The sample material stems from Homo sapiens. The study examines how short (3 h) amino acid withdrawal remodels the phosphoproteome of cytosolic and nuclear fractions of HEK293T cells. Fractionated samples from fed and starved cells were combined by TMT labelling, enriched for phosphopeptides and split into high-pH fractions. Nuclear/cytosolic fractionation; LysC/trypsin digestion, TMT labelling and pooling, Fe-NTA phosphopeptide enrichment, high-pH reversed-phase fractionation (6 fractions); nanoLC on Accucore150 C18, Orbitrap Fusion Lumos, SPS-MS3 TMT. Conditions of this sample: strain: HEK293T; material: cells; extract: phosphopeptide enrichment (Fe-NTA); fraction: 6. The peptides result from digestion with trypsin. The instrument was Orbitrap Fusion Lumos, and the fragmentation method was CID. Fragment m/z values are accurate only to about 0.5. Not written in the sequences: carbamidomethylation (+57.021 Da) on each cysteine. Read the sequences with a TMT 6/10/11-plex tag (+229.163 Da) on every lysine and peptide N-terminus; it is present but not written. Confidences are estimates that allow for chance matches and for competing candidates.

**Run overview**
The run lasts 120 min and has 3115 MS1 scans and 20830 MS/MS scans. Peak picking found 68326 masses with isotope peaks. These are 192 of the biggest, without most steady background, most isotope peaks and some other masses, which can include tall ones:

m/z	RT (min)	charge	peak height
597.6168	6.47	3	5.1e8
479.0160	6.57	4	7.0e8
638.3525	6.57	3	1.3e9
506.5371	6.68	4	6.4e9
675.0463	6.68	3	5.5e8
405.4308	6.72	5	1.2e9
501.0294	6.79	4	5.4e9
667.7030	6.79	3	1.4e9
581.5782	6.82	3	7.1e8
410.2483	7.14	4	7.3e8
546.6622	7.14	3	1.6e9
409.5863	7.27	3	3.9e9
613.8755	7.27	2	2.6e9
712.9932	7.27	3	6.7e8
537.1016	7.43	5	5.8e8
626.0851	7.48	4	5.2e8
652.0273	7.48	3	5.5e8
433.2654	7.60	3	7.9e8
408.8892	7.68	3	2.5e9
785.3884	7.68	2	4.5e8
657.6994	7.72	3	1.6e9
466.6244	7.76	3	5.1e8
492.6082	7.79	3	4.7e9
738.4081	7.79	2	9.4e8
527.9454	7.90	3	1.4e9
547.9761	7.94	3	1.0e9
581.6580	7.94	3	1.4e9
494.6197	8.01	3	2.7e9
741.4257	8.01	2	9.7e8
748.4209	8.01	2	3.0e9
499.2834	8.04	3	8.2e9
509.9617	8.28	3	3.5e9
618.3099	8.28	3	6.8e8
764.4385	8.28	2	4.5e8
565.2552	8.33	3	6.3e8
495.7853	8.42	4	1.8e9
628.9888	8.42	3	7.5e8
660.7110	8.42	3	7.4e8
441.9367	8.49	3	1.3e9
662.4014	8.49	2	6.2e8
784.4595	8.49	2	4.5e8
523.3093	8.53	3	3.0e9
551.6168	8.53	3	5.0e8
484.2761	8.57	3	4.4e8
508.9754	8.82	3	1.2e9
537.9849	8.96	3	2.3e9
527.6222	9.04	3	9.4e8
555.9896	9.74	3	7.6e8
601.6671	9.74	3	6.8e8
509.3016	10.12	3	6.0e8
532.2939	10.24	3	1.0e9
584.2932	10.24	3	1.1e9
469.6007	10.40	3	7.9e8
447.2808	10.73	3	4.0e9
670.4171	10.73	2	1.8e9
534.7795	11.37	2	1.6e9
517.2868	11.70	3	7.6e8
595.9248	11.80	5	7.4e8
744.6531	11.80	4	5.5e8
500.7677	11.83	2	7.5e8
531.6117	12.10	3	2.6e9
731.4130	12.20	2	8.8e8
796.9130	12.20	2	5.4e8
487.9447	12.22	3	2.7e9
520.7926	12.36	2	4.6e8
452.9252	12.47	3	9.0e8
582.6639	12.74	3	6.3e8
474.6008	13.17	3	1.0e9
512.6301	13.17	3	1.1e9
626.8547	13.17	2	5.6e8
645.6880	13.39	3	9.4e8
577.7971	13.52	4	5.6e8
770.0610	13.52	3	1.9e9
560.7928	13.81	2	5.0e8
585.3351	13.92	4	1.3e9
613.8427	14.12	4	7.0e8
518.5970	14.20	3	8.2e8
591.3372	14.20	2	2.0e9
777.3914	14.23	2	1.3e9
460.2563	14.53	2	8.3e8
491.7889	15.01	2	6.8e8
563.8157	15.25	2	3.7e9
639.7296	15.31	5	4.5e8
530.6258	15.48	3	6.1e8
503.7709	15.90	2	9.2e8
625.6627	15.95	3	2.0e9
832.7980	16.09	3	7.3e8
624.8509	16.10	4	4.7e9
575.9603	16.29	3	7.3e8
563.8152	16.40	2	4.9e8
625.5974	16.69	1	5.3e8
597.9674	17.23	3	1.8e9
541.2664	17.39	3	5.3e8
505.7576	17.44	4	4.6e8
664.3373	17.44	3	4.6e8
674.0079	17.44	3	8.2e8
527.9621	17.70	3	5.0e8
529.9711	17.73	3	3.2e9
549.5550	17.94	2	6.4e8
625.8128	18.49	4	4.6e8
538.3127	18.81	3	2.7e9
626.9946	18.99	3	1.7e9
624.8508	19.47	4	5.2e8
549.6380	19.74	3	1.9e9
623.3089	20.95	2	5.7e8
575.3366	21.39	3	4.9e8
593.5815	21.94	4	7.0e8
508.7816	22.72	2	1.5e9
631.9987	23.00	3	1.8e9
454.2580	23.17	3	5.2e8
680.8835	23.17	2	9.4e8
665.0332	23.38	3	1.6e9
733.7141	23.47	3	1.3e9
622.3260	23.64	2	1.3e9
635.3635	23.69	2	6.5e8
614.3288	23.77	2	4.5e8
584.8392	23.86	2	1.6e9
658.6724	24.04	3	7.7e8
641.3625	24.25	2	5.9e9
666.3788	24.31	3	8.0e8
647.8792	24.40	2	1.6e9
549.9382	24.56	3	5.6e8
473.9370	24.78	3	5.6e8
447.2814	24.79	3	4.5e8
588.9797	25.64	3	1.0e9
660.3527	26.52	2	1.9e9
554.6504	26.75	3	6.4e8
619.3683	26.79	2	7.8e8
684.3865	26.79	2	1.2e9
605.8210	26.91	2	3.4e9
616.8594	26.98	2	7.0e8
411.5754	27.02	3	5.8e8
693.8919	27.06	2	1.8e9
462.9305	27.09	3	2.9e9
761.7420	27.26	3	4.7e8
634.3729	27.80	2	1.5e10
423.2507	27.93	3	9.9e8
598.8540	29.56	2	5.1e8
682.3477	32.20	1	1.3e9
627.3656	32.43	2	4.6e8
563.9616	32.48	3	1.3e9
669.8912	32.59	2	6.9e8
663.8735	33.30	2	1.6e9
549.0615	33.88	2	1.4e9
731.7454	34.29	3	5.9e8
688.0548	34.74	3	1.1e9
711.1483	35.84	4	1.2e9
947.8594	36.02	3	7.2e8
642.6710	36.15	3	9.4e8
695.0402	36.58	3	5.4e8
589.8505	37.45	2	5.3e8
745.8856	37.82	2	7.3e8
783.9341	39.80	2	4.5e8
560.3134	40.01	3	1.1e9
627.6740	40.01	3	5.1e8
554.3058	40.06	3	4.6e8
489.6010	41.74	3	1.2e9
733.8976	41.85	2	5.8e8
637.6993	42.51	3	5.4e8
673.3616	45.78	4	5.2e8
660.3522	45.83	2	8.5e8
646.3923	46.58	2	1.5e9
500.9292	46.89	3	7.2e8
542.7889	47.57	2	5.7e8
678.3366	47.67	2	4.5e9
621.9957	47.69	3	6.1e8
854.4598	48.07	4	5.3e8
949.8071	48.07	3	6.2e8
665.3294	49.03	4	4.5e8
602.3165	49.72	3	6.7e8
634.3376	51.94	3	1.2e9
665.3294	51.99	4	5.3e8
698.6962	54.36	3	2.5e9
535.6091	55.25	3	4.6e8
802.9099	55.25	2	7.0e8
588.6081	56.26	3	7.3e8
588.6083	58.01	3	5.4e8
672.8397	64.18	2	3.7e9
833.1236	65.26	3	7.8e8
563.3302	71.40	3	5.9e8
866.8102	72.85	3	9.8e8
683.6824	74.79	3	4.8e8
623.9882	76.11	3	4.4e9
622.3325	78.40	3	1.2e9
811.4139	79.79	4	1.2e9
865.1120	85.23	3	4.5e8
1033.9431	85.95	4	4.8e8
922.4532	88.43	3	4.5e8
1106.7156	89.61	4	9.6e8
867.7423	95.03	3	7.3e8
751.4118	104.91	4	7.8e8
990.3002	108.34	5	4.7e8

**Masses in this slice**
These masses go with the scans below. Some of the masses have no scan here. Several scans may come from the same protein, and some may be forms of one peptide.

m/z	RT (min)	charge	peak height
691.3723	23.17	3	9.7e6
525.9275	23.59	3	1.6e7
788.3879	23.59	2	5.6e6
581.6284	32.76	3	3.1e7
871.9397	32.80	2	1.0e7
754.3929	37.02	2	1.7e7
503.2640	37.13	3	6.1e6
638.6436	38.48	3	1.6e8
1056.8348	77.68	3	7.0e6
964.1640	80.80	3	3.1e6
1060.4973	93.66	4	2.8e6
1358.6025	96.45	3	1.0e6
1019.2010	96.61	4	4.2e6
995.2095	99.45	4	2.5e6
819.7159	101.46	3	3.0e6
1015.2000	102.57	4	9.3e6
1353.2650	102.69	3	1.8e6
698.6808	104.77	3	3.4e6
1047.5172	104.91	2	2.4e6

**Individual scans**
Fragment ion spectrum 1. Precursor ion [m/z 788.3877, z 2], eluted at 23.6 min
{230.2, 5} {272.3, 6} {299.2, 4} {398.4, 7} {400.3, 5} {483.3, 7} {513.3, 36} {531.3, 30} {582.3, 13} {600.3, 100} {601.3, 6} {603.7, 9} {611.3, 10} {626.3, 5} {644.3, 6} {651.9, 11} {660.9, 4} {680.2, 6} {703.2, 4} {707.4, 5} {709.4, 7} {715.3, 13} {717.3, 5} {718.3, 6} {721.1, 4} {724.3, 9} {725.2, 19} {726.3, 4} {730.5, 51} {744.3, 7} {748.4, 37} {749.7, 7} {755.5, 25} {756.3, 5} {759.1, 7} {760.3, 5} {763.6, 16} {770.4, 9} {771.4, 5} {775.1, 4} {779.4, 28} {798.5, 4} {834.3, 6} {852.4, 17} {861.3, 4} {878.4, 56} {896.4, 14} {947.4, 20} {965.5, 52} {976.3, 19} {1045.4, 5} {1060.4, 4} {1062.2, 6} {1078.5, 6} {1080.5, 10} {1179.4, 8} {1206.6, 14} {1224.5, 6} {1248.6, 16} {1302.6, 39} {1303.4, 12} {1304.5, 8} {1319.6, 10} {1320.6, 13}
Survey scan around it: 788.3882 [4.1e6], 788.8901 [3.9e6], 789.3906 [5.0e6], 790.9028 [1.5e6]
What each peak is:
- 272.3: y2+ +PR
- 600.3: y5+ +SIQ
- 715.3: y6+ +D
- 852.4: y7+ +H
- 965.5: y8+ +I
- 1080.5: y9+ +D
- 1179.4: y10+ +V
- 611.3: b3+ +S[Phospho]VD
- 724.3: b4+ +I
- 861.3: b5+ +H
- 976.3: b6+ +D
- 582.3: y5-H2O+
- 947.4: y8-H2O+
- 398.4: b2-H3PO4+
- 626.3: b4-H3PO4+
- 878.4: b6-H3PO4+
- 1045.4: b7-H2O+
- 1078.5: b8-H3PO4+
- 1206.6: b9-H3PO4+
- 603.7: b9-H3PO4++
- 513.3: y4+ or b3-H3PO4+
- 779.4: p-H2O++
- 601.3: y5+ 13C
Likeliest peptide: S[Phospho]VDIHDSIQPR (prob. 99%)
Protein: Brefeldin A-inhibited guanine nucleotide-exchange protein 1 (ARFGEF1, Q9Y6D6)

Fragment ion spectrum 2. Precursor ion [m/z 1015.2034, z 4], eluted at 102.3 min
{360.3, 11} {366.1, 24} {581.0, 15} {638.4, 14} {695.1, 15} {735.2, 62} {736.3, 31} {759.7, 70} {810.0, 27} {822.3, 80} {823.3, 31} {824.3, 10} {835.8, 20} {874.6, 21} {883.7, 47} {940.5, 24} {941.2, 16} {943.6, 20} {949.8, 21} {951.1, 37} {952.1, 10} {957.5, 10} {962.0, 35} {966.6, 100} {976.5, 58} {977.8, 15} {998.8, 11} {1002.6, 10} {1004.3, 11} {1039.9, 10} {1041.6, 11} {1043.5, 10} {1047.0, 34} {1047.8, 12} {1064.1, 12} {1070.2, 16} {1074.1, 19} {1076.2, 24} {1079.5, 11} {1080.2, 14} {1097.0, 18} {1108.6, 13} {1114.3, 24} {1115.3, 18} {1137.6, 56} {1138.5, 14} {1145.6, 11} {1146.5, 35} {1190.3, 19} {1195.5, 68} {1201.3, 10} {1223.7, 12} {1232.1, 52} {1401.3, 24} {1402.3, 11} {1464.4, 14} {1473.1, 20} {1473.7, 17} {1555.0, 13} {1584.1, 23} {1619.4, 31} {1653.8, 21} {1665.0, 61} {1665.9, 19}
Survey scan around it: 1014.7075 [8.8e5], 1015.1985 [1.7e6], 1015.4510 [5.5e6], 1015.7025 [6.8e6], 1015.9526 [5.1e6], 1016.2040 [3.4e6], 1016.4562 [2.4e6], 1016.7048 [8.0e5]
What each peak is:
- 360.3: y4+
- 735.2: y7+ +PFM
- 822.3: y8+ +S
- 951.1: y9+ +E
- 1114.3: y10+ +Y
- 581.0: b6++
- 695.1: b8++ +DL
- 759.7: b9++ +E
- 810.0: b10++ +T
- 883.7: b11++ +F
- 940.5: b12++ +N
- 1145.6: b16++
- 1195.5: b17++ +V
- 1223.7: b18++ +G
- 1473.1: b22++
- 638.4: b7++ or y6+
- 835.8: y16-H3PO4++ or y15++
- 1146.5: b17-H3PO4++ or y21++
- 736.3: y7+ 13C
- 823.3: y8+ 13C
- 952.1: y9+ 13C
- 1115.3: y10+ 13C
Likeliest peptide: EKPSFIDLETFNAGS[Phospho]DVGSDS[Phospho]EYESPFMGGAR (prob. 45%); alternatively EKPSFIDLETFNAGS[Phospho]DVGS[Phospho]DSEYESPFMGGAR (prob. 35%); alternatively EKPSFIDLETFNAGSDVGS[Phospho]DS[Phospho]EYESPFMGGAR (prob. 10%)
Protein: Zinc transporter ZIP3 (SLC39A3, Q9BRY0)

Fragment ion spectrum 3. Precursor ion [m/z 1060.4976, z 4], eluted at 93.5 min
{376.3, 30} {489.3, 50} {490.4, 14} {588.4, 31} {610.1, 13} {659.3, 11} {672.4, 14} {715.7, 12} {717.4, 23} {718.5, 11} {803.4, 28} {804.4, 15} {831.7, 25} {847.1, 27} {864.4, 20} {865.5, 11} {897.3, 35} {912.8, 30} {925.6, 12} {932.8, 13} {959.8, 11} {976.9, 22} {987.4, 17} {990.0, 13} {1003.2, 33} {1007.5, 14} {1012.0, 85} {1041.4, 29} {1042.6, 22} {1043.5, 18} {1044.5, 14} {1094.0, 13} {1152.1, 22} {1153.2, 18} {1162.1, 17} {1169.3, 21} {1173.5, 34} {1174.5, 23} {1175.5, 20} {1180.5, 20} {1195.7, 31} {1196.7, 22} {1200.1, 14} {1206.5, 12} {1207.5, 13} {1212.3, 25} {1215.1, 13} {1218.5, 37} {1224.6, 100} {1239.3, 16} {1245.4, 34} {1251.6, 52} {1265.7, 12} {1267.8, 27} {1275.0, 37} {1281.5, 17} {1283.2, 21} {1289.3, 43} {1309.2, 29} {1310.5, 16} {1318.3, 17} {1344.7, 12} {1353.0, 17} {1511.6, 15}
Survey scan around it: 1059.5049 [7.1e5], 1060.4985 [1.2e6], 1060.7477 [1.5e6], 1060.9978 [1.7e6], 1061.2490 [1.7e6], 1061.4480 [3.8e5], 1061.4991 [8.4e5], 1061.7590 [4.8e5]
What each peak is:
- 376.3: y1+ +K
- 489.3: y2+ +L
- 588.4: y3+ +V
- 717.4: y4+ +E
- 864.4: y5+ +F
- 1218.5: y8+ +PEQ
- 610.1: y8++
- 803.4: y12++
- 847.1: y13++ +S
- 1152.1: y18++
- 1195.7: y19++ +S
- 1309.2: y22++ +GIG
- 1353.0: y23++ +S
- 1173.5: b8+
- 1094.0: b19++
- 1511.6: b27++
- 1215.1: y20-H2O++
- 490.4: y2+ 13C
- 718.5: y4+ 13C
- 865.5: y5+ 13C
- 1174.5: b8+ 13C
Likeliest peptide: Y[Phospho]GSLNSLESTSSSGIGSYSTQMSGTDNPEQFEVLK (prob. 40%); alternatively YGS[Phospho]LNSLESTSSSGIGSYSTQMSGTDNPEQFEVLK (prob. 15%); alternatively YGSLNS[Phospho]LESTSSSGIGSYSTQMSGTDNPEQFEVLK (prob. 15%)
Protein: Brefeldin A-inhibited guanine nucleotide-exchange protein 1 (ARFGEF1, Q9Y6D6), if the peptide is right

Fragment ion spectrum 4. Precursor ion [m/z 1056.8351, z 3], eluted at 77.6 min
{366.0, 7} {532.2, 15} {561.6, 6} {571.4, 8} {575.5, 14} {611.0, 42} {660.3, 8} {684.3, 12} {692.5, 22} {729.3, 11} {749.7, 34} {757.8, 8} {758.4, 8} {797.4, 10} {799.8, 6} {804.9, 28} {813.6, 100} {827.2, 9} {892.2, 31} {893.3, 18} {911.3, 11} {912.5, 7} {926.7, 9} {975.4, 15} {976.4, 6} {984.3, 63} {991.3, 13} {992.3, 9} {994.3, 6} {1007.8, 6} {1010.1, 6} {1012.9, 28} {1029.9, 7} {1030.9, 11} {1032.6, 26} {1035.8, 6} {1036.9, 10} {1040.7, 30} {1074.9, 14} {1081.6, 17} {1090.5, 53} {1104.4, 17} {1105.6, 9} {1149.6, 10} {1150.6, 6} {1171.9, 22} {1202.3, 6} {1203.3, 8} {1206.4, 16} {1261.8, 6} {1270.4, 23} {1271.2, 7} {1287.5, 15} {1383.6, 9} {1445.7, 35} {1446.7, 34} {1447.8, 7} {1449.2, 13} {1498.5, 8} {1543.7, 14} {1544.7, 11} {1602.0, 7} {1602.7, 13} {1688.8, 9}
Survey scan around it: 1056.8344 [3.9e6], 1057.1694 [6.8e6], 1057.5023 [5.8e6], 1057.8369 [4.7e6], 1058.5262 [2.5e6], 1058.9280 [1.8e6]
What each peak is:
- 532.2: y4+
- 660.3: y5+ +Q
- 827.2: y6+ +S[Phospho]
- 1543.7: y12+
- 571.4: b3+ +NLN
- 684.3: b4+ +I
- 797.4: b5+ +I
- 1012.9: b7+ +NT
- 1149.6: b8+ +H
- 575.5: b8++
- 611.0: b9++ +A
- 692.5: b10++ +Y
- 749.7: b11++ +N
- 813.6: b12++ +Q
- 926.7: b14++ +PE
- 984.3: b15++ +D
- 1040.7: b16++ +L
- 1090.5: b17++ +V
- 1171.9: b18++ +Y
- 729.3: y6-H3PO4+
- 1104.4: y9-H3PO4+
- 1445.7: y12-H3PO4+
- 1029.9: y17-H3PO4++
- 1206.4: b19-H3PO4++
- 1270.4: b20-H3PO4++
- 1449.2: b23-H3PO4++
- 1383.6: b10+ or b22-H3PO4++
- 1105.6: y9-H3PO4+ 13C
- 1150.6: b8+ 13C
- 1544.7: y12+ 13C
Likeliest peptide: NLNIINTHAYNQPEDLVYS[Phospho]QPEMR (prob. 99%)
Protein: Tyrosine-protein phosphatase non-receptor type 14 (PTPN14, Q15678)

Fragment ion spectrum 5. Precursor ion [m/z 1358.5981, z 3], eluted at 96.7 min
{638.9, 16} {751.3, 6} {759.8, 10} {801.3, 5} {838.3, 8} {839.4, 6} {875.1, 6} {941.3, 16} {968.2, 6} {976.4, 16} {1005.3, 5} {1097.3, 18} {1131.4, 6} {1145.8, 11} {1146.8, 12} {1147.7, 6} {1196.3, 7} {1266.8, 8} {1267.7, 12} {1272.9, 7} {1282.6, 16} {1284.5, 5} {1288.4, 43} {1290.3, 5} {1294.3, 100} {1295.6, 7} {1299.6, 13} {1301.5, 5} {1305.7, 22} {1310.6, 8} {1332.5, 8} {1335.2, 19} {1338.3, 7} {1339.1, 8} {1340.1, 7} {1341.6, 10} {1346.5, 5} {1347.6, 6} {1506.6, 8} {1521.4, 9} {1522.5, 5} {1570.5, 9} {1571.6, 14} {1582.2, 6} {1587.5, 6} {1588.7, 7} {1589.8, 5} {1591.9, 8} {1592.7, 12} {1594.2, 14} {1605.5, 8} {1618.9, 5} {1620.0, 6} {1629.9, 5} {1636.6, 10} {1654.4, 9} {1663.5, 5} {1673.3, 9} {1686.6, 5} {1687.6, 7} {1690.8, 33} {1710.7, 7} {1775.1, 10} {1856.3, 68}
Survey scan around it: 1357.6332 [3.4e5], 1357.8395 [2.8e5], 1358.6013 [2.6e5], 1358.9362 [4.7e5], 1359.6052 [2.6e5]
What each peak is:
- 751.3: y7+
- 1506.6: y12+
- 1587.5: y28++
- 759.8: b9++
- 1618.9: b10+ +T
- 976.4: b13++ +FNA
- 1284.5: b20++
- 1710.7: b26++
- 1294.3: y24-H3PO4++
- 1582.2: y29-H3PO4++
- 1620.0: b10+ 13C
Likeliest peptide: EKPSFIDLETFNAGSDVGSDS[Phospho]EYES[Phospho]PFM[Oxidation]GGAR (prob. 20%); alternatively EKPSFIDLETFNAGSDVGSDSEY[Phospho]ES[Phospho]PFM[Oxidation]GGAR (prob. 15%); alternatively EKPS[Phospho]FIDLETFNAGS[Phospho]DVGSDSEYESPFM[Oxidation]GGAR (prob. 10%); alternatively EKPSFIDLETFNAGS[Phospho]DVGS[Phospho]DSEYESPFM[Oxidation]GGAR (prob. 5%)
Protein: Zinc transporter ZIP3 (SLC39A3, Q9BRY0), if the peptide is right

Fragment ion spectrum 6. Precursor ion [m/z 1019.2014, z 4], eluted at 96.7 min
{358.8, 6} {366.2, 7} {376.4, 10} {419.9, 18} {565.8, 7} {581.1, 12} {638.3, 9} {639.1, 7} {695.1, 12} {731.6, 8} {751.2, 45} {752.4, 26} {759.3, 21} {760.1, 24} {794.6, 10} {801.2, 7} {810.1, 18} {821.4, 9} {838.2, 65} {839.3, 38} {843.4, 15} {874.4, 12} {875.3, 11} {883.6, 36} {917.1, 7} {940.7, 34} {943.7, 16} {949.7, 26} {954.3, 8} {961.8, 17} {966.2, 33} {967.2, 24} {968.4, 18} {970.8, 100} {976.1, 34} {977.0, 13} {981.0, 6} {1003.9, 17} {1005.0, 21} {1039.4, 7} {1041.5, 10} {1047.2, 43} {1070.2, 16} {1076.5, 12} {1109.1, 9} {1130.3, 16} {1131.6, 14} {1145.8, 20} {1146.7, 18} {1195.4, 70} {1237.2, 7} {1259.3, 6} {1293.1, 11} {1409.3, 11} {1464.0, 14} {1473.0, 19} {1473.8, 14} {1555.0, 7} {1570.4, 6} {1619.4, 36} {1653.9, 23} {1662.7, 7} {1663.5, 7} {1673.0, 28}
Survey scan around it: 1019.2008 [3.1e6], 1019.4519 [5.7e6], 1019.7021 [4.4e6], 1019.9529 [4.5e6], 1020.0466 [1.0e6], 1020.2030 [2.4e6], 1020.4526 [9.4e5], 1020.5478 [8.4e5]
What each peak is:
- 751.2: y7+
- 376.4: y7++
- 838.2: y8+ +S
- 419.9: y8++
- 1130.3: y10+ +YE
- 565.8: y10++
- 1259.3: y11+ +E
- 843.4: y15++
- 358.8: b2++ +EK
- 1047.2: b5+ +PSF
- 581.1: b6++ +I
- 638.3: b7++ +D
- 695.1: b8++ +L
- 759.3: b9++ +E
- 810.1: b10++ +T
- 883.6: b11++ +F
- 940.7: b12++ +N
- 976.1: b13++ +A
- 1195.4: b17++
- 1473.0: b22++
- 1662.7: b25++ +YES
- 1039.4: b15-H3PO4++
- 1145.8: b16++ or y21-H2O++
- 1464.0: b22-NH3++ or b22-H2O++
- 752.4: y7+ 13C
- 839.3: y8+ 13C
Likeliest peptide: EKPSFIDLETFNAGS[Phospho]DVGSDS[Phospho]EYESPFM[Oxidation]GGAR (prob. 45%); alternatively EKPSFIDLETFNAGS[Phospho]DVGS[Phospho]DSEYESPFM[Oxidation]GGAR (prob. 40%); alternatively EKPSFIDLETFNAGSDVGS[Phospho]DS[Phospho]EYESPFM[Oxidation]GGAR (prob. 5%)
Protein: Zinc transporter ZIP3 (SLC39A3, Q9BRY0)

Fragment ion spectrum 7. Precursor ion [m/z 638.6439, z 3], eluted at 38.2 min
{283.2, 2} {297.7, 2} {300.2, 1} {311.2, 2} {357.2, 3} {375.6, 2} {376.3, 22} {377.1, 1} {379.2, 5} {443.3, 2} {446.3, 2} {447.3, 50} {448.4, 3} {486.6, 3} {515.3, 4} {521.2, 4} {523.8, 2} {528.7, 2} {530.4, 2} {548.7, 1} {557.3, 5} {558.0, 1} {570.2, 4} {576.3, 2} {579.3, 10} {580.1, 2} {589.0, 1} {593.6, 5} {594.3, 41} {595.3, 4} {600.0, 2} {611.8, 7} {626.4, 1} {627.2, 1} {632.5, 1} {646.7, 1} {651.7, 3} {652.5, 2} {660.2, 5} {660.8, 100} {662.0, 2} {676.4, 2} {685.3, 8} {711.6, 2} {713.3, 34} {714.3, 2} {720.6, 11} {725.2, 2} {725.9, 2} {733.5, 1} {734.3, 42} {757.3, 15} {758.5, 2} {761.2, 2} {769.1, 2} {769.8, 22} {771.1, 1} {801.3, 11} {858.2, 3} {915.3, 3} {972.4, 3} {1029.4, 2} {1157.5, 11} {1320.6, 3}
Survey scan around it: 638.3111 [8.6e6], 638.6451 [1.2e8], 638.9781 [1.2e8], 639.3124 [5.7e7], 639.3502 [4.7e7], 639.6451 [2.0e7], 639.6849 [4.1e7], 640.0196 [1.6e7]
What each peak is:
- 376.3: y1+ +K
- 447.3: y2+ +A
- 594.3: y3+ +F
- 757.3: y4+ +Y
- 379.2: y4++
- 557.3: y9++
- 801.3: b5+
- 915.3: b7+ +GG
- 972.4: b8+ +G
- 515.3: b9++ +G
- 1157.5: b10+ +Q
- 579.3: b10++
- 1320.6: b11+ +Y
- 660.8: b11++
- 734.3: b12++ +F
- 769.8: b13++ +A
- 443.3: b3-H3PO4+
- 530.4: b10-H3PO4++
- 570.2: b10-H2O++
- 611.8: b11-H3PO4++
- 651.7: b11-H2O++
- 685.3: b12-H3PO4++
- 720.6: b13-H3PO4++
- 377.1: y1+ 13C
- 448.4: y2+ 13C
- 595.3: y3+ 13C
- 758.5: y4+ 13C
Likeliest peptide: SS[Phospho]GPYGGGGQYFAK (prob. 75%); alternatively S[Phospho]SGPYGGGGQYFAK (prob. 20%)
Protein: Heterogeneous nuclear ribonucleoprotein A1 (HNRNPA1, P09651) (or a close relative)

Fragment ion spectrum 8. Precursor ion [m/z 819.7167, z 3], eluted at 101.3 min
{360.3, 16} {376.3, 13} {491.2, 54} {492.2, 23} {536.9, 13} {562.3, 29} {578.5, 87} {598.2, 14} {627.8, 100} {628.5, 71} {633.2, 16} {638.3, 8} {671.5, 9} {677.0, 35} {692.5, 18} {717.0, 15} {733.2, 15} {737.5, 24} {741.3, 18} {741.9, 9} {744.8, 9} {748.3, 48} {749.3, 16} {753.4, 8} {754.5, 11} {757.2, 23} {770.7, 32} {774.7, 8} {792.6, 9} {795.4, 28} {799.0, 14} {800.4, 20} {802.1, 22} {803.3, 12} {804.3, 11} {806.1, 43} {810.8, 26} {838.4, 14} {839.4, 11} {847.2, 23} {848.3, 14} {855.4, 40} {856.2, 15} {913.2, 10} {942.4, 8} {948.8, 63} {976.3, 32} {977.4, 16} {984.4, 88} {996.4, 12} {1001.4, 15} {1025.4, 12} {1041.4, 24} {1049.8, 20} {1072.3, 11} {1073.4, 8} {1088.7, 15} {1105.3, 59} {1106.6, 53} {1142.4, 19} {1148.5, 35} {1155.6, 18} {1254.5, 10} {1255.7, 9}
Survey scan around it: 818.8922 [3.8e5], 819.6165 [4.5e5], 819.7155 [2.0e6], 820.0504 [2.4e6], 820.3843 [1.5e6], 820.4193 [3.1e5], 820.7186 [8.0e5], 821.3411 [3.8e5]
What each peak is:
- 360.3: y3+ +NAR
- 562.3: y5+ +AM
- 633.2: y6+ +A
- 748.3: y7+ +D
- 847.2: y8+ +V
- 976.3: y9+ +E
- 1105.3: y10+ +E
- 810.8: y14++
- 638.3: b4+
- 737.5: b5+ +V
- 838.4: b6+ +T
- 1001.4: b7+ +Y
- 1072.3: b8+ +A
- 677.0: b10++ +T[Phospho]V
- 741.3: b11++ +E
- 806.1: b12++ +E
- 855.4: b13++ +V
- 913.2: b14++ +D
- 948.8: b15++ +A
- 1106.6: b18++ +AMN
- 1155.6: b9-H3PO4+
- 1254.5: b10-H3PO4+
- 627.8: b10-H3PO4++
- 692.5: b11-H3PO4++
- 757.2: b12-H3PO4++
- 491.2: y4+ or b3+
- 984.4: y17++ or b16++
- 749.3: y7+ 13C
- 848.3: y8+ 13C
- 977.4: y9+ 13C
- 1073.4: b8+ 13C
- 1255.7: b10-H3PO4+ 13C
Likeliest peptide: GFGFVTYAT[Phospho]VEEVDAAMNAR (prob. 75%); alternatively GFGFVT[Phospho]YATVEEVDAAMNAR (prob. 20%)
Protein: Heterogeneous nuclear ribonucleoprotein A1 (HNRNPA1, P09651) (or a close relative)

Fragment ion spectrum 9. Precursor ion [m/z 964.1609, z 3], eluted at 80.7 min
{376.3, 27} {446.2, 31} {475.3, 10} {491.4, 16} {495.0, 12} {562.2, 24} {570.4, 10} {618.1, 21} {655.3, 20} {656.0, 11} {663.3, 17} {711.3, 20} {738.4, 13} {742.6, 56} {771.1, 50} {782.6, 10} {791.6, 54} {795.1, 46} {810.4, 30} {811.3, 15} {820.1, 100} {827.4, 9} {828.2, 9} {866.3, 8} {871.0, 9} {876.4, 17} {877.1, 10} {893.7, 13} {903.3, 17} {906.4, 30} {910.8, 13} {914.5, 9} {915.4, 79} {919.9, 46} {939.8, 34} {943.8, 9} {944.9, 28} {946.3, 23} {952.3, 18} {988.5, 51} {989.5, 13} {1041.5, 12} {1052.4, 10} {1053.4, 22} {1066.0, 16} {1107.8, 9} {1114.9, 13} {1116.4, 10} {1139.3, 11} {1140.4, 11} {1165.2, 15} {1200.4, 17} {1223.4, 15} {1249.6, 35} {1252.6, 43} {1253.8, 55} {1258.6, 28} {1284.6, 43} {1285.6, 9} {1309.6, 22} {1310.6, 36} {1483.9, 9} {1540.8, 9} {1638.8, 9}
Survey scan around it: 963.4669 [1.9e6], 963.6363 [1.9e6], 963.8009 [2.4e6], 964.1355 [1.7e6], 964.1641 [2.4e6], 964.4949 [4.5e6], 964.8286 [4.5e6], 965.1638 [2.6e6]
What each peak is:
- 376.3: y1+ +K
- 475.3: y2+ +V
- 562.2: y3+ +S
- 663.3: y4+ +T
- 988.5: y7+ +PDL
- 495.0: y7++
- 791.6: y12++
- 1638.8: y13+ +G
- 820.1: y13++
- 876.4: y14++ +L
- 919.9: y15++ +S
- 1223.4: y22++
- 711.3: b5+
- 810.4: b6+ +V
- 491.4: b8++ +NG
- 1052.4: b9+ +A
- 570.4: b10++ +S
- 1252.6: b11+ +L
- 1309.6: b12+ +G
- 655.3: b12++
- 1165.2: b21++
- 1258.6: b23++ +SV
- 1540.8: y13-H3PO4+
- 771.1: y13-H3PO4++
- 827.4: y14-H3PO4++
- 871.0: y15-H3PO4++
- 738.4: b14-H3PO4++
- 795.1: b15-H3PO4++
- 1066.0: b20-H3PO4++
- 446.2: b2+ or y6++
- 742.6: y12-H3PO4++ or y11++
- 906.4: b7-H2O+ or y16-H3PO4++
- 1041.5: y18++ or y19-H3PO4++
- 811.3: b6+ 13C
- 989.5: y7+ 13C
Likeliest peptide: TDPPAVNGASLGPS[Phospho]ISEPDLTSVK (prob. 75%); alternatively TDPPAVNGASLGPSIS[Phospho]EPDLTSVK (prob. 25%)
Protein: Tyrosine-protein phosphatase non-receptor type 14 (PTPN14, Q15678)

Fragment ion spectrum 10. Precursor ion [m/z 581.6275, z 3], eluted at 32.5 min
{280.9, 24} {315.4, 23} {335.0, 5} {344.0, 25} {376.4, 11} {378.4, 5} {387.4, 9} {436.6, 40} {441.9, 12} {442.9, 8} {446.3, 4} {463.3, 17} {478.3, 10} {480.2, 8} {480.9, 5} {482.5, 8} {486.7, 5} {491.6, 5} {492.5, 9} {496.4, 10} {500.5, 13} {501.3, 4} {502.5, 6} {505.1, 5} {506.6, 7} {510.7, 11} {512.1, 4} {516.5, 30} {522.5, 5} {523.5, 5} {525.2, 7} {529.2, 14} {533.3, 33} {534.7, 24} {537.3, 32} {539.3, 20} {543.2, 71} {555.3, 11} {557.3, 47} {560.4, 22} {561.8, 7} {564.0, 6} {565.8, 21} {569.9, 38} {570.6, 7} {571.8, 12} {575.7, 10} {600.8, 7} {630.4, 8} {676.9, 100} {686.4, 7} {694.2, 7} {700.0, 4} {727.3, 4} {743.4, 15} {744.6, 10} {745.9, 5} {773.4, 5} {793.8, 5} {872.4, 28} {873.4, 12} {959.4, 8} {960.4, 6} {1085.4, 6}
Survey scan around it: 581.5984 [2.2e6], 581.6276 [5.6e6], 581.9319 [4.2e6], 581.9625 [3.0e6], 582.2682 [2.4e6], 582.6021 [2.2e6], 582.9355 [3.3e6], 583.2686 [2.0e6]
What each peak is:
- 376.4: y1+ +K
- 463.3: y2+ +S
- 560.4: y3+ +P
- 280.9: y3++
- 727.3: y4+ +S[Phospho]
- 478.3: b2+ +FT
- 743.4: b5+ +PPA
- 872.4: b6+ +E
- 959.4: b7+ +S
- 480.2: b7++
- 446.3: y2-NH3+
- 315.4: y4-H3PO4++
- 686.4: y5-H3PO4+
- 344.0: y5-H3PO4++
- 773.4: y6-H3PO4+
- 387.4: y6-H3PO4++
- 557.3: b3-H2O+
- 543.2: b9-H3PO4++
- 436.6: y6++ or b6++
- 873.4: b6+ 13C
Likeliest peptide: FTPPAESGS[Phospho]PSK (prob. 99%)
Protein: Ras-associated and pleckstrin homology domains-containing protein 1 (RAPH1, Q70E73)

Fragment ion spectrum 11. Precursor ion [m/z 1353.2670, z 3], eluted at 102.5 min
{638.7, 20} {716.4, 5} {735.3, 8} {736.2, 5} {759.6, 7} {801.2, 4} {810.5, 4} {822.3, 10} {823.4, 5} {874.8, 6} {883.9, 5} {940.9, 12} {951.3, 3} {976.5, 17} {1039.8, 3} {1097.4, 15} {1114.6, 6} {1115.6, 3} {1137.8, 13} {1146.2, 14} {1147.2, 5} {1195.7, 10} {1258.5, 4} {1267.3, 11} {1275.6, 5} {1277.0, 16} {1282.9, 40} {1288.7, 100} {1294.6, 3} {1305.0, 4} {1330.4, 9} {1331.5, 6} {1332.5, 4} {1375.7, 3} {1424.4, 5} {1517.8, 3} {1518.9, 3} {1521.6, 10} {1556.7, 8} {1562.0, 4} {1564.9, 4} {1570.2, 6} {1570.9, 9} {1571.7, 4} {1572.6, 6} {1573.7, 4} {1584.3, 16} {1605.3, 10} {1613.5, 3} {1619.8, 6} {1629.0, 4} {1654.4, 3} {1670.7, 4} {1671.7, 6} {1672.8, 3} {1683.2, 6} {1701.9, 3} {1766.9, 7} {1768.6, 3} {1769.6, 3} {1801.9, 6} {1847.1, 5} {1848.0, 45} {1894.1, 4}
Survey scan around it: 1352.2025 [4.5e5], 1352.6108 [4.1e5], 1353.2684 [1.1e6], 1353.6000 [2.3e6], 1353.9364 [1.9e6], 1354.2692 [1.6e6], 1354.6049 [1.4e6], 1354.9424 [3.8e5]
What each peak is:
- 735.3: y7+
- 822.3: y8+ +S
- 951.3: y9+ +E
- 1114.6: y10+ +Y
- 1330.4: y12+ +SE
- 1768.6: y16+
- 1671.7: y30++
- 716.4: b2+ +EK
- 1275.6: b7+
- 638.7: b7++
- 1517.8: b9+ +LE
- 940.9: b12++ +TFN
- 1097.4: y10-NH3+
- 1670.7: y16-H3PO4+
- 1137.8: y21-H2O++
- 1570.9: y28-H2O++
- 1613.5: b25-H3PO4++
- 736.2: y7+ 13C
- 823.4: y8+ 13C
- 1115.6: y10+ 13C
- 1331.5: y12+ 13C
- 1518.9: b9+ 13C
- 1769.6: y16+ 13C
Likeliest peptide: EKPSFIDLETFNAGS[Phospho]DVGS[Phospho]DSEYESPFMGGAR (prob. 30%); alternatively EKPSFIDLET[Phospho]FNAGSDVGS[Phospho]DSEYESPFMGGAR (prob. 20%); alternatively EKPSFIDLETFNAGS[Phospho]DVGSDS[Phospho]EYESPFMGGAR (prob. 15%); alternatively EKPSFIDLET[Phospho]FNAGSDVGSDS[Phospho]EYESPFMGGAR (prob. 10%)
Protein: Zinc transporter ZIP3 (SLC39A3, Q9BRY0), if the peptide is right

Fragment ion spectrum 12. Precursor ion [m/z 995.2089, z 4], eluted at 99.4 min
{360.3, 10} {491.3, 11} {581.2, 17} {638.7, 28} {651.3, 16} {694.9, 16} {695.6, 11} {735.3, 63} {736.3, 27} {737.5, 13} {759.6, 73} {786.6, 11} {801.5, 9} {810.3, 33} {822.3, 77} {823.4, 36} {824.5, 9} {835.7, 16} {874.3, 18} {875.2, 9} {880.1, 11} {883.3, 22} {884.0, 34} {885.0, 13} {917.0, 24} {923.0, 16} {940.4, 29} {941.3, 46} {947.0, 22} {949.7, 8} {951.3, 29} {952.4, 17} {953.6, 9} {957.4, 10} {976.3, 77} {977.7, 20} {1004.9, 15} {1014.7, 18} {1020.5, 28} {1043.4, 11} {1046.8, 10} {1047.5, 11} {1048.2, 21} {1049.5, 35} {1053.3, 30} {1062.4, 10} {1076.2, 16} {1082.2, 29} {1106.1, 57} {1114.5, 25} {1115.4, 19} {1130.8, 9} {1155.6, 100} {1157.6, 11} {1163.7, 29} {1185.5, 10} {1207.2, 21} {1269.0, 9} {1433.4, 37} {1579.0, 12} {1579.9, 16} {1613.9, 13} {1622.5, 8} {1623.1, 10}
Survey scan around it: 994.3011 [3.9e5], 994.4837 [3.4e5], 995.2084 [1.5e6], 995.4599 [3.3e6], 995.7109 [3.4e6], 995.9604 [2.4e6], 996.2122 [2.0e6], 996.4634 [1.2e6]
What each peak is:
- 360.3: y4+
- 491.3: y5+ +M
- 735.3: y7+ +PF
- 822.3: y8+ +S
- 951.3: y9+ +E
- 1114.5: y10+ +Y
- 1014.7: y19++
- 1047.5: b5+
- 694.9: b8++ +IDL
- 759.6: b9++ +E
- 810.3: b10++ +T
- 884.0: b11++ +F
- 976.3: b13++ +NA
- 1048.2: b15++ +GS
- 1155.6: b17++ +DV
- 1579.0: b24++
- 1622.5: b25++ +S
- 835.7: y16-H3PO4++ or y15++
- 736.3: y7+ 13C
- 823.4: y8+ 13C
- 952.4: y9+ 13C
- 1115.4: y10+ 13C
Likeliest peptide: EKPSFIDLETFNAGSDVGSDS[Phospho]EYESPFMGGAR (prob. 50%); alternatively EKPSFIDLETFNAGSDVGS[Phospho]DSEYESPFMGGAR (prob. 35%); alternatively EKPSFIDLETFNAGSDVGSDSEY[Phospho]ESPFMGGAR (prob. 10%); alternatively EKPSFIDLETFNAGS[Phospho]DVGSDSEYESPFMGGAR (prob. 5%)
Protein: Zinc transporter ZIP3 (SLC39A3, Q9BRY0)

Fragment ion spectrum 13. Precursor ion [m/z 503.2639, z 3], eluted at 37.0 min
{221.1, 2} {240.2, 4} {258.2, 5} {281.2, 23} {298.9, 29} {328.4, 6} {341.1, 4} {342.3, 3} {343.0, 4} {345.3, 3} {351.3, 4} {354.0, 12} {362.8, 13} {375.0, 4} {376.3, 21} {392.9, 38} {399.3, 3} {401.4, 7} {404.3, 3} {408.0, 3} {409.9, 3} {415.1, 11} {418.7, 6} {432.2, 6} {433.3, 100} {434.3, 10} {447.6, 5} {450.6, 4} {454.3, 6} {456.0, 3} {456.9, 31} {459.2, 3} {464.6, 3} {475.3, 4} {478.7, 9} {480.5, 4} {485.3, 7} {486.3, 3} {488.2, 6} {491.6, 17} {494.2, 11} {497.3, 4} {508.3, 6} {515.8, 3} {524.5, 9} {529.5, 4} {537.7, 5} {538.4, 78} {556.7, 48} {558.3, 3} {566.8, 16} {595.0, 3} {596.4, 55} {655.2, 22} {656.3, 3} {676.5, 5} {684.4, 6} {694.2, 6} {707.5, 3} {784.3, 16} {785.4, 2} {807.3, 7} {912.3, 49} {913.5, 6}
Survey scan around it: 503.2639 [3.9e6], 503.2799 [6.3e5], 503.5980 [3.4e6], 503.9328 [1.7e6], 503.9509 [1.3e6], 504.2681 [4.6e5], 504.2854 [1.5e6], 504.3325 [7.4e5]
What each peak is:
- 376.3: y1+ +K
- 433.3: y2+ +G
- 596.4: y3+ +Y
- 298.9: y3++
- 362.8: y4++ +Q
- 345.3: b1+ +D
- 508.3: b2+ +Y
- 655.2: b3+ +F
- 784.3: b4+ +E
- 392.9: b4++
- 912.3: b5+ +Q
- 456.9: b5++
- 538.4: b6++ +Y
- 566.8: b7++ +G
- 415.1: y2-H2O+
- 434.3: y2+ 13C
- 656.3: b3+ 13C
- 785.4: b4+ 13C
- 913.5: b5+ 13C
Likeliest peptide: DYFEQYGK (prob. 98%)
Protein: Heterogeneous nuclear ribonucleoprotein A1 (HNRNPA1, P09651) (or a close relative)

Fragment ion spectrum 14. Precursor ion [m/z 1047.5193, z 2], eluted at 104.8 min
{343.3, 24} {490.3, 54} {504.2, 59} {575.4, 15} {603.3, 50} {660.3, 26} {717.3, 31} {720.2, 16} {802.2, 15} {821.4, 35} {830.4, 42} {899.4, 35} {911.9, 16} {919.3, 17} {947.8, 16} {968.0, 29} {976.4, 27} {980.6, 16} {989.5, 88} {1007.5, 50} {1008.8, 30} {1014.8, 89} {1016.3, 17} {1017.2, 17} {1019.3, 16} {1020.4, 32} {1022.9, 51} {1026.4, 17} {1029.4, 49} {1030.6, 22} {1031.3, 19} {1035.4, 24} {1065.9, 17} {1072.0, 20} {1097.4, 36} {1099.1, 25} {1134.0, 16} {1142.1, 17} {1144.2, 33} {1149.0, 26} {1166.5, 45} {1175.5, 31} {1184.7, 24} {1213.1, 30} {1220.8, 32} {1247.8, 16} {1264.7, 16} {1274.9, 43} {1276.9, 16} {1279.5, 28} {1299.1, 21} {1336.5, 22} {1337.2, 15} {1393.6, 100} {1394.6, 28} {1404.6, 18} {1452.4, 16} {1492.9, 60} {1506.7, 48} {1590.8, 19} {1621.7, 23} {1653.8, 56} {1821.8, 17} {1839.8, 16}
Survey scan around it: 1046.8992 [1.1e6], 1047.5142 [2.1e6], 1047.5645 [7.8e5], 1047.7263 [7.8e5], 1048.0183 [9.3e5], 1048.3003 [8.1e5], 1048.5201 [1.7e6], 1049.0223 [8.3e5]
What each peak is:
- 504.2: y4+
- 720.2: y6+ +TD
- 821.4: y7+ +T
- 1097.4: y9+ +FE
- 343.3: b1+ +L
- 490.3: b2+ +F
- 603.3: b3+ +I
- 660.3: b4+ +G
- 717.3: b5+ +G
- 830.4: b6+ +L
- 1590.8: b12+
- 1166.5: y10-H3PO4+
- 1279.5: y11-H3PO4+
- 1336.5: y12-H3PO4+
- 1393.6: y13-H3PO4+
- 1506.7: y14-H3PO4+
- 1653.8: y15-H3PO4+
- 899.4: b7-H3PO4+
- 1175.5: b9-H3PO4+
- 1621.7: b13-H3PO4+
- 1821.8: b15-H3PO4+
- 575.4: a3+
- 1394.6: y13-H3PO4+ 13C
Likeliest peptide: LFIGGLS[Phospho]FETTDESLR (prob. 99%)
Protein: Heterogeneous nuclear ribonucleoprotein A1 (HNRNPA1, P09651) (or a close relative)

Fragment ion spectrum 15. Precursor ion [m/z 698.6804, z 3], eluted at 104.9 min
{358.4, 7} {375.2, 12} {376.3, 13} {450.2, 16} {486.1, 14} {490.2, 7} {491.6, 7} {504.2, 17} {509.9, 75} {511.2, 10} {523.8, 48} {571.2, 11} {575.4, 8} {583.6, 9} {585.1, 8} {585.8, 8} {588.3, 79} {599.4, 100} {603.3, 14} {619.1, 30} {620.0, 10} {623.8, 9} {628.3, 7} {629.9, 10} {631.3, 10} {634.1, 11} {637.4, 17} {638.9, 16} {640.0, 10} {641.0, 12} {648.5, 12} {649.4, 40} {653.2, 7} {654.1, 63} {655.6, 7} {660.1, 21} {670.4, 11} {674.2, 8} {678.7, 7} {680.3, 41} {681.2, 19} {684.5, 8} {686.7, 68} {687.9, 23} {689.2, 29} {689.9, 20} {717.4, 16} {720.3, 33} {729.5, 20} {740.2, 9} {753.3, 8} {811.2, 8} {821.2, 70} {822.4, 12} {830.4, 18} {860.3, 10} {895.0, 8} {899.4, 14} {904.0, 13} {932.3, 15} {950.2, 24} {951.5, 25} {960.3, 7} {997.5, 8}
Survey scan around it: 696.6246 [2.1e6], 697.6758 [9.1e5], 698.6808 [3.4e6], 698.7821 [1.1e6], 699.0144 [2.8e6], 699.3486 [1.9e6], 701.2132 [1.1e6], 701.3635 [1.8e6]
Same neutral mass as scan 14, at another charge and at about the same time. The peaks in common include that scan's b2+, b3+, b5+, b6+, y4+, y6+ and y7+.
What each peak is:
- 375.2: y3+ +SLR
- 504.2: y4+ +E
- 619.1: y5+ +D
- 720.3: y6+ +T
- 821.2: y7+ +T
- 950.2: y8+ +E
- 490.2: b2+ +LF
- 603.3: b3+ +I
- 717.4: b5+ +GG
- 830.4: b6+ +L
- 997.5: b7+ +S[Phospho]
- 637.4: b9++ +FE
- 860.3: b13++
- 904.0: b14++ +S
- 960.3: b15++ +L
- 486.1: y4-H2O+
- 899.4: b7-H3PO4+
- 523.8: b8-H3PO4++
- 588.3: b9-H3PO4++
- 628.3: b9-H2O++
- 638.9: b10-H3PO4++
- 678.7: b10-H2O++
- 811.2: b13-H3PO4++
- 895.0: b14-H2O++
- 951.5: b15-H2O++
- 575.4: a3+
- 689.2: y11++ or b11-H3PO4++
- 620.0: y5+ 13C
- 822.4: y7+ 13C
Likeliest peptide: LFIGGLS[Phospho]FETTDESLR (prob. 99%)
Protein: Heterogeneous nuclear ribonucleoprotein A1 (HNRNPA1, P09651) (or a close relative)

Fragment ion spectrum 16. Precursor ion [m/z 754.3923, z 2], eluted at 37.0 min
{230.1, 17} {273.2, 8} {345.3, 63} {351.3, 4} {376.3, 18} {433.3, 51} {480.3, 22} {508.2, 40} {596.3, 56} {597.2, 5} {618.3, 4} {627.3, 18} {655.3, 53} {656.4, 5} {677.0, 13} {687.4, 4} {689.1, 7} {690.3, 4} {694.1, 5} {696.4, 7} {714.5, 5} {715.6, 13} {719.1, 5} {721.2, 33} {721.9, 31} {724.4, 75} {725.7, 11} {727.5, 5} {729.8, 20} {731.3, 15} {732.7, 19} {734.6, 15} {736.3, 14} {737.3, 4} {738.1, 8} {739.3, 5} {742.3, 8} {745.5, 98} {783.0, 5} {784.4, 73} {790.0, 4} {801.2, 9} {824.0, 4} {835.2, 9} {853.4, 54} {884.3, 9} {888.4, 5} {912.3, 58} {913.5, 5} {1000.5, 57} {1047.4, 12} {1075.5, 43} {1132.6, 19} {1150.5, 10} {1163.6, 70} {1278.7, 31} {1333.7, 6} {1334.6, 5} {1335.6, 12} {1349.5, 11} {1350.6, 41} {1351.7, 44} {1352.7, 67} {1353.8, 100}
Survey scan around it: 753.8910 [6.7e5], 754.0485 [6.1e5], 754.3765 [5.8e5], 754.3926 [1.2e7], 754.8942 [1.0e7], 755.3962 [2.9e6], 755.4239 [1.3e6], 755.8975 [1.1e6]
The same neutral mass as scan 13, in a different charge state and at about the same time. Shared peaks include scan 13's b1+, b2+, b3+, b4+, b5+, y1+, y2+ and y3+.
What each peak is:
- 376.3: y1+ +K
- 433.3: y2+ +G
- 596.3: y3+ +Y
- 724.4: y4+ +Q
- 853.4: y5+ +E
- 1000.5: y6+ +F
- 1163.6: y7+ +Y
- 345.3: b1+ +D
- 508.2: b2+ +Y
- 655.3: b3+ +F
- 784.4: b4+ +E
- 912.3: b5+ +Q
- 1075.5: b6+ +Y
- 1132.6: b7+ +G
- 480.3: a2+
- 627.3: a3+
- 1047.4: a6+
- 745.5: p-H2O++
- 597.2: y3+ 13C
- 656.4: b3+ 13C
- 913.5: b5+ 13C
Likeliest peptide: DYFEQYGK (prob. 99%)
Protein: Heterogeneous nuclear ribonucleoprotein A1 (HNRNPA1, P09651) (or a close relative)

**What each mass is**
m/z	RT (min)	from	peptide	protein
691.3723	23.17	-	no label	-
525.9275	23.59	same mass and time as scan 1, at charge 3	S[Phospho]VDIHDSIQPR	ARFGEF1
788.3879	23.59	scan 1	S[Phospho]VDIHDSIQPR	ARFGEF1
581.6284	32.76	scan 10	FTPPAESGS[Phospho]PSK	RAPH1
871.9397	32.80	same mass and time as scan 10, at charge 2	FTPPAESGS[Phospho]PSK	RAPH1
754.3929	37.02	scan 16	DYFEQYGK	HNRNPA1 (or a close relative)
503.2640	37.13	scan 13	DYFEQYGK	HNRNPA1 (or a close relative)
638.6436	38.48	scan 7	SS[Phospho]GPYGGGGQYFAK (site uncertain)	HNRNPA1 (or a close relative)
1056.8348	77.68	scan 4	NLNIINTHAYNQPEDLVYS[Phospho]QPEMR	PTPN14
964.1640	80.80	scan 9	TDPPAVNGASLGPS[Phospho]ISEPDLTSVK (site uncertain)	PTPN14
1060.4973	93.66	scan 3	Y[Phospho]GSLNSLESTSSSGIGSYSTQMSGTDNPEQFEVLK (only a guess)	ARFGEF1, if the peptide is right
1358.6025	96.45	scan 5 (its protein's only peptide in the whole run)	EKPSFIDLETFNAGSDVGSDS[Phospho]EYES[Phospho]PFM[Oxidation]GGAR (only a guess)	SLC39A3, if the peptide is right (rests on one peptide)
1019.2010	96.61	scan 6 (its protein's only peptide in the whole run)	EKPSFIDLETFNAGS[Phospho]DVGSDS[Phospho]EYESPFM[Oxidation]GGAR (site uncertain)	SLC39A3 (rests on one peptide)
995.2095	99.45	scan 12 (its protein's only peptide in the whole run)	EKPSFIDLETFNAGSDVGSDS[Phospho]EYESPFMGGAR (site uncertain)	SLC39A3 (rests on one peptide)
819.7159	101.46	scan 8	GFGFVTYAT[Phospho]VEEVDAAMNAR (site uncertain)	HNRNPA1 (or a close relative)
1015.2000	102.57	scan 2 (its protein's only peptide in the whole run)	EKPSFIDLETFNAGS[Phospho]DVGSDS[Phospho]EYESPFMGGAR (site uncertain)	SLC39A3 (rests on one peptide)
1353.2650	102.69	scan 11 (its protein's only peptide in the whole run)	EKPSFIDLETFNAGS[Phospho]DVGS[Phospho]DSEYESPFMGGAR (only a guess)	SLC39A3, if the peptide is right (rests on one peptide)
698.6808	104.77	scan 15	LFIGGLS[Phospho]FETTDESLR	HNRNPA1 (or a close relative)
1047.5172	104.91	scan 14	LFIGGLS[Phospho]FETTDESLR	HNRNPA1 (or a close relative)

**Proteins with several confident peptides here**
- Scans 4 and 9: 2 peptides of Tyrosine-protein phosphatase non-receptor type 14 (PTPN14, Q15678). These scans cover residues 468-491 and 794-817 of its 1187 residues.
- Scans 7, 8, 13, 14, 15 and 16: 4 peptides of Heterogeneous nuclear ribonucleoprotein A1 (HNRNPA1, P09651). These scans cover residues 16-31, 56-75, 123-130 and 337-350 of its 372 residues. Each could also come from a close relative.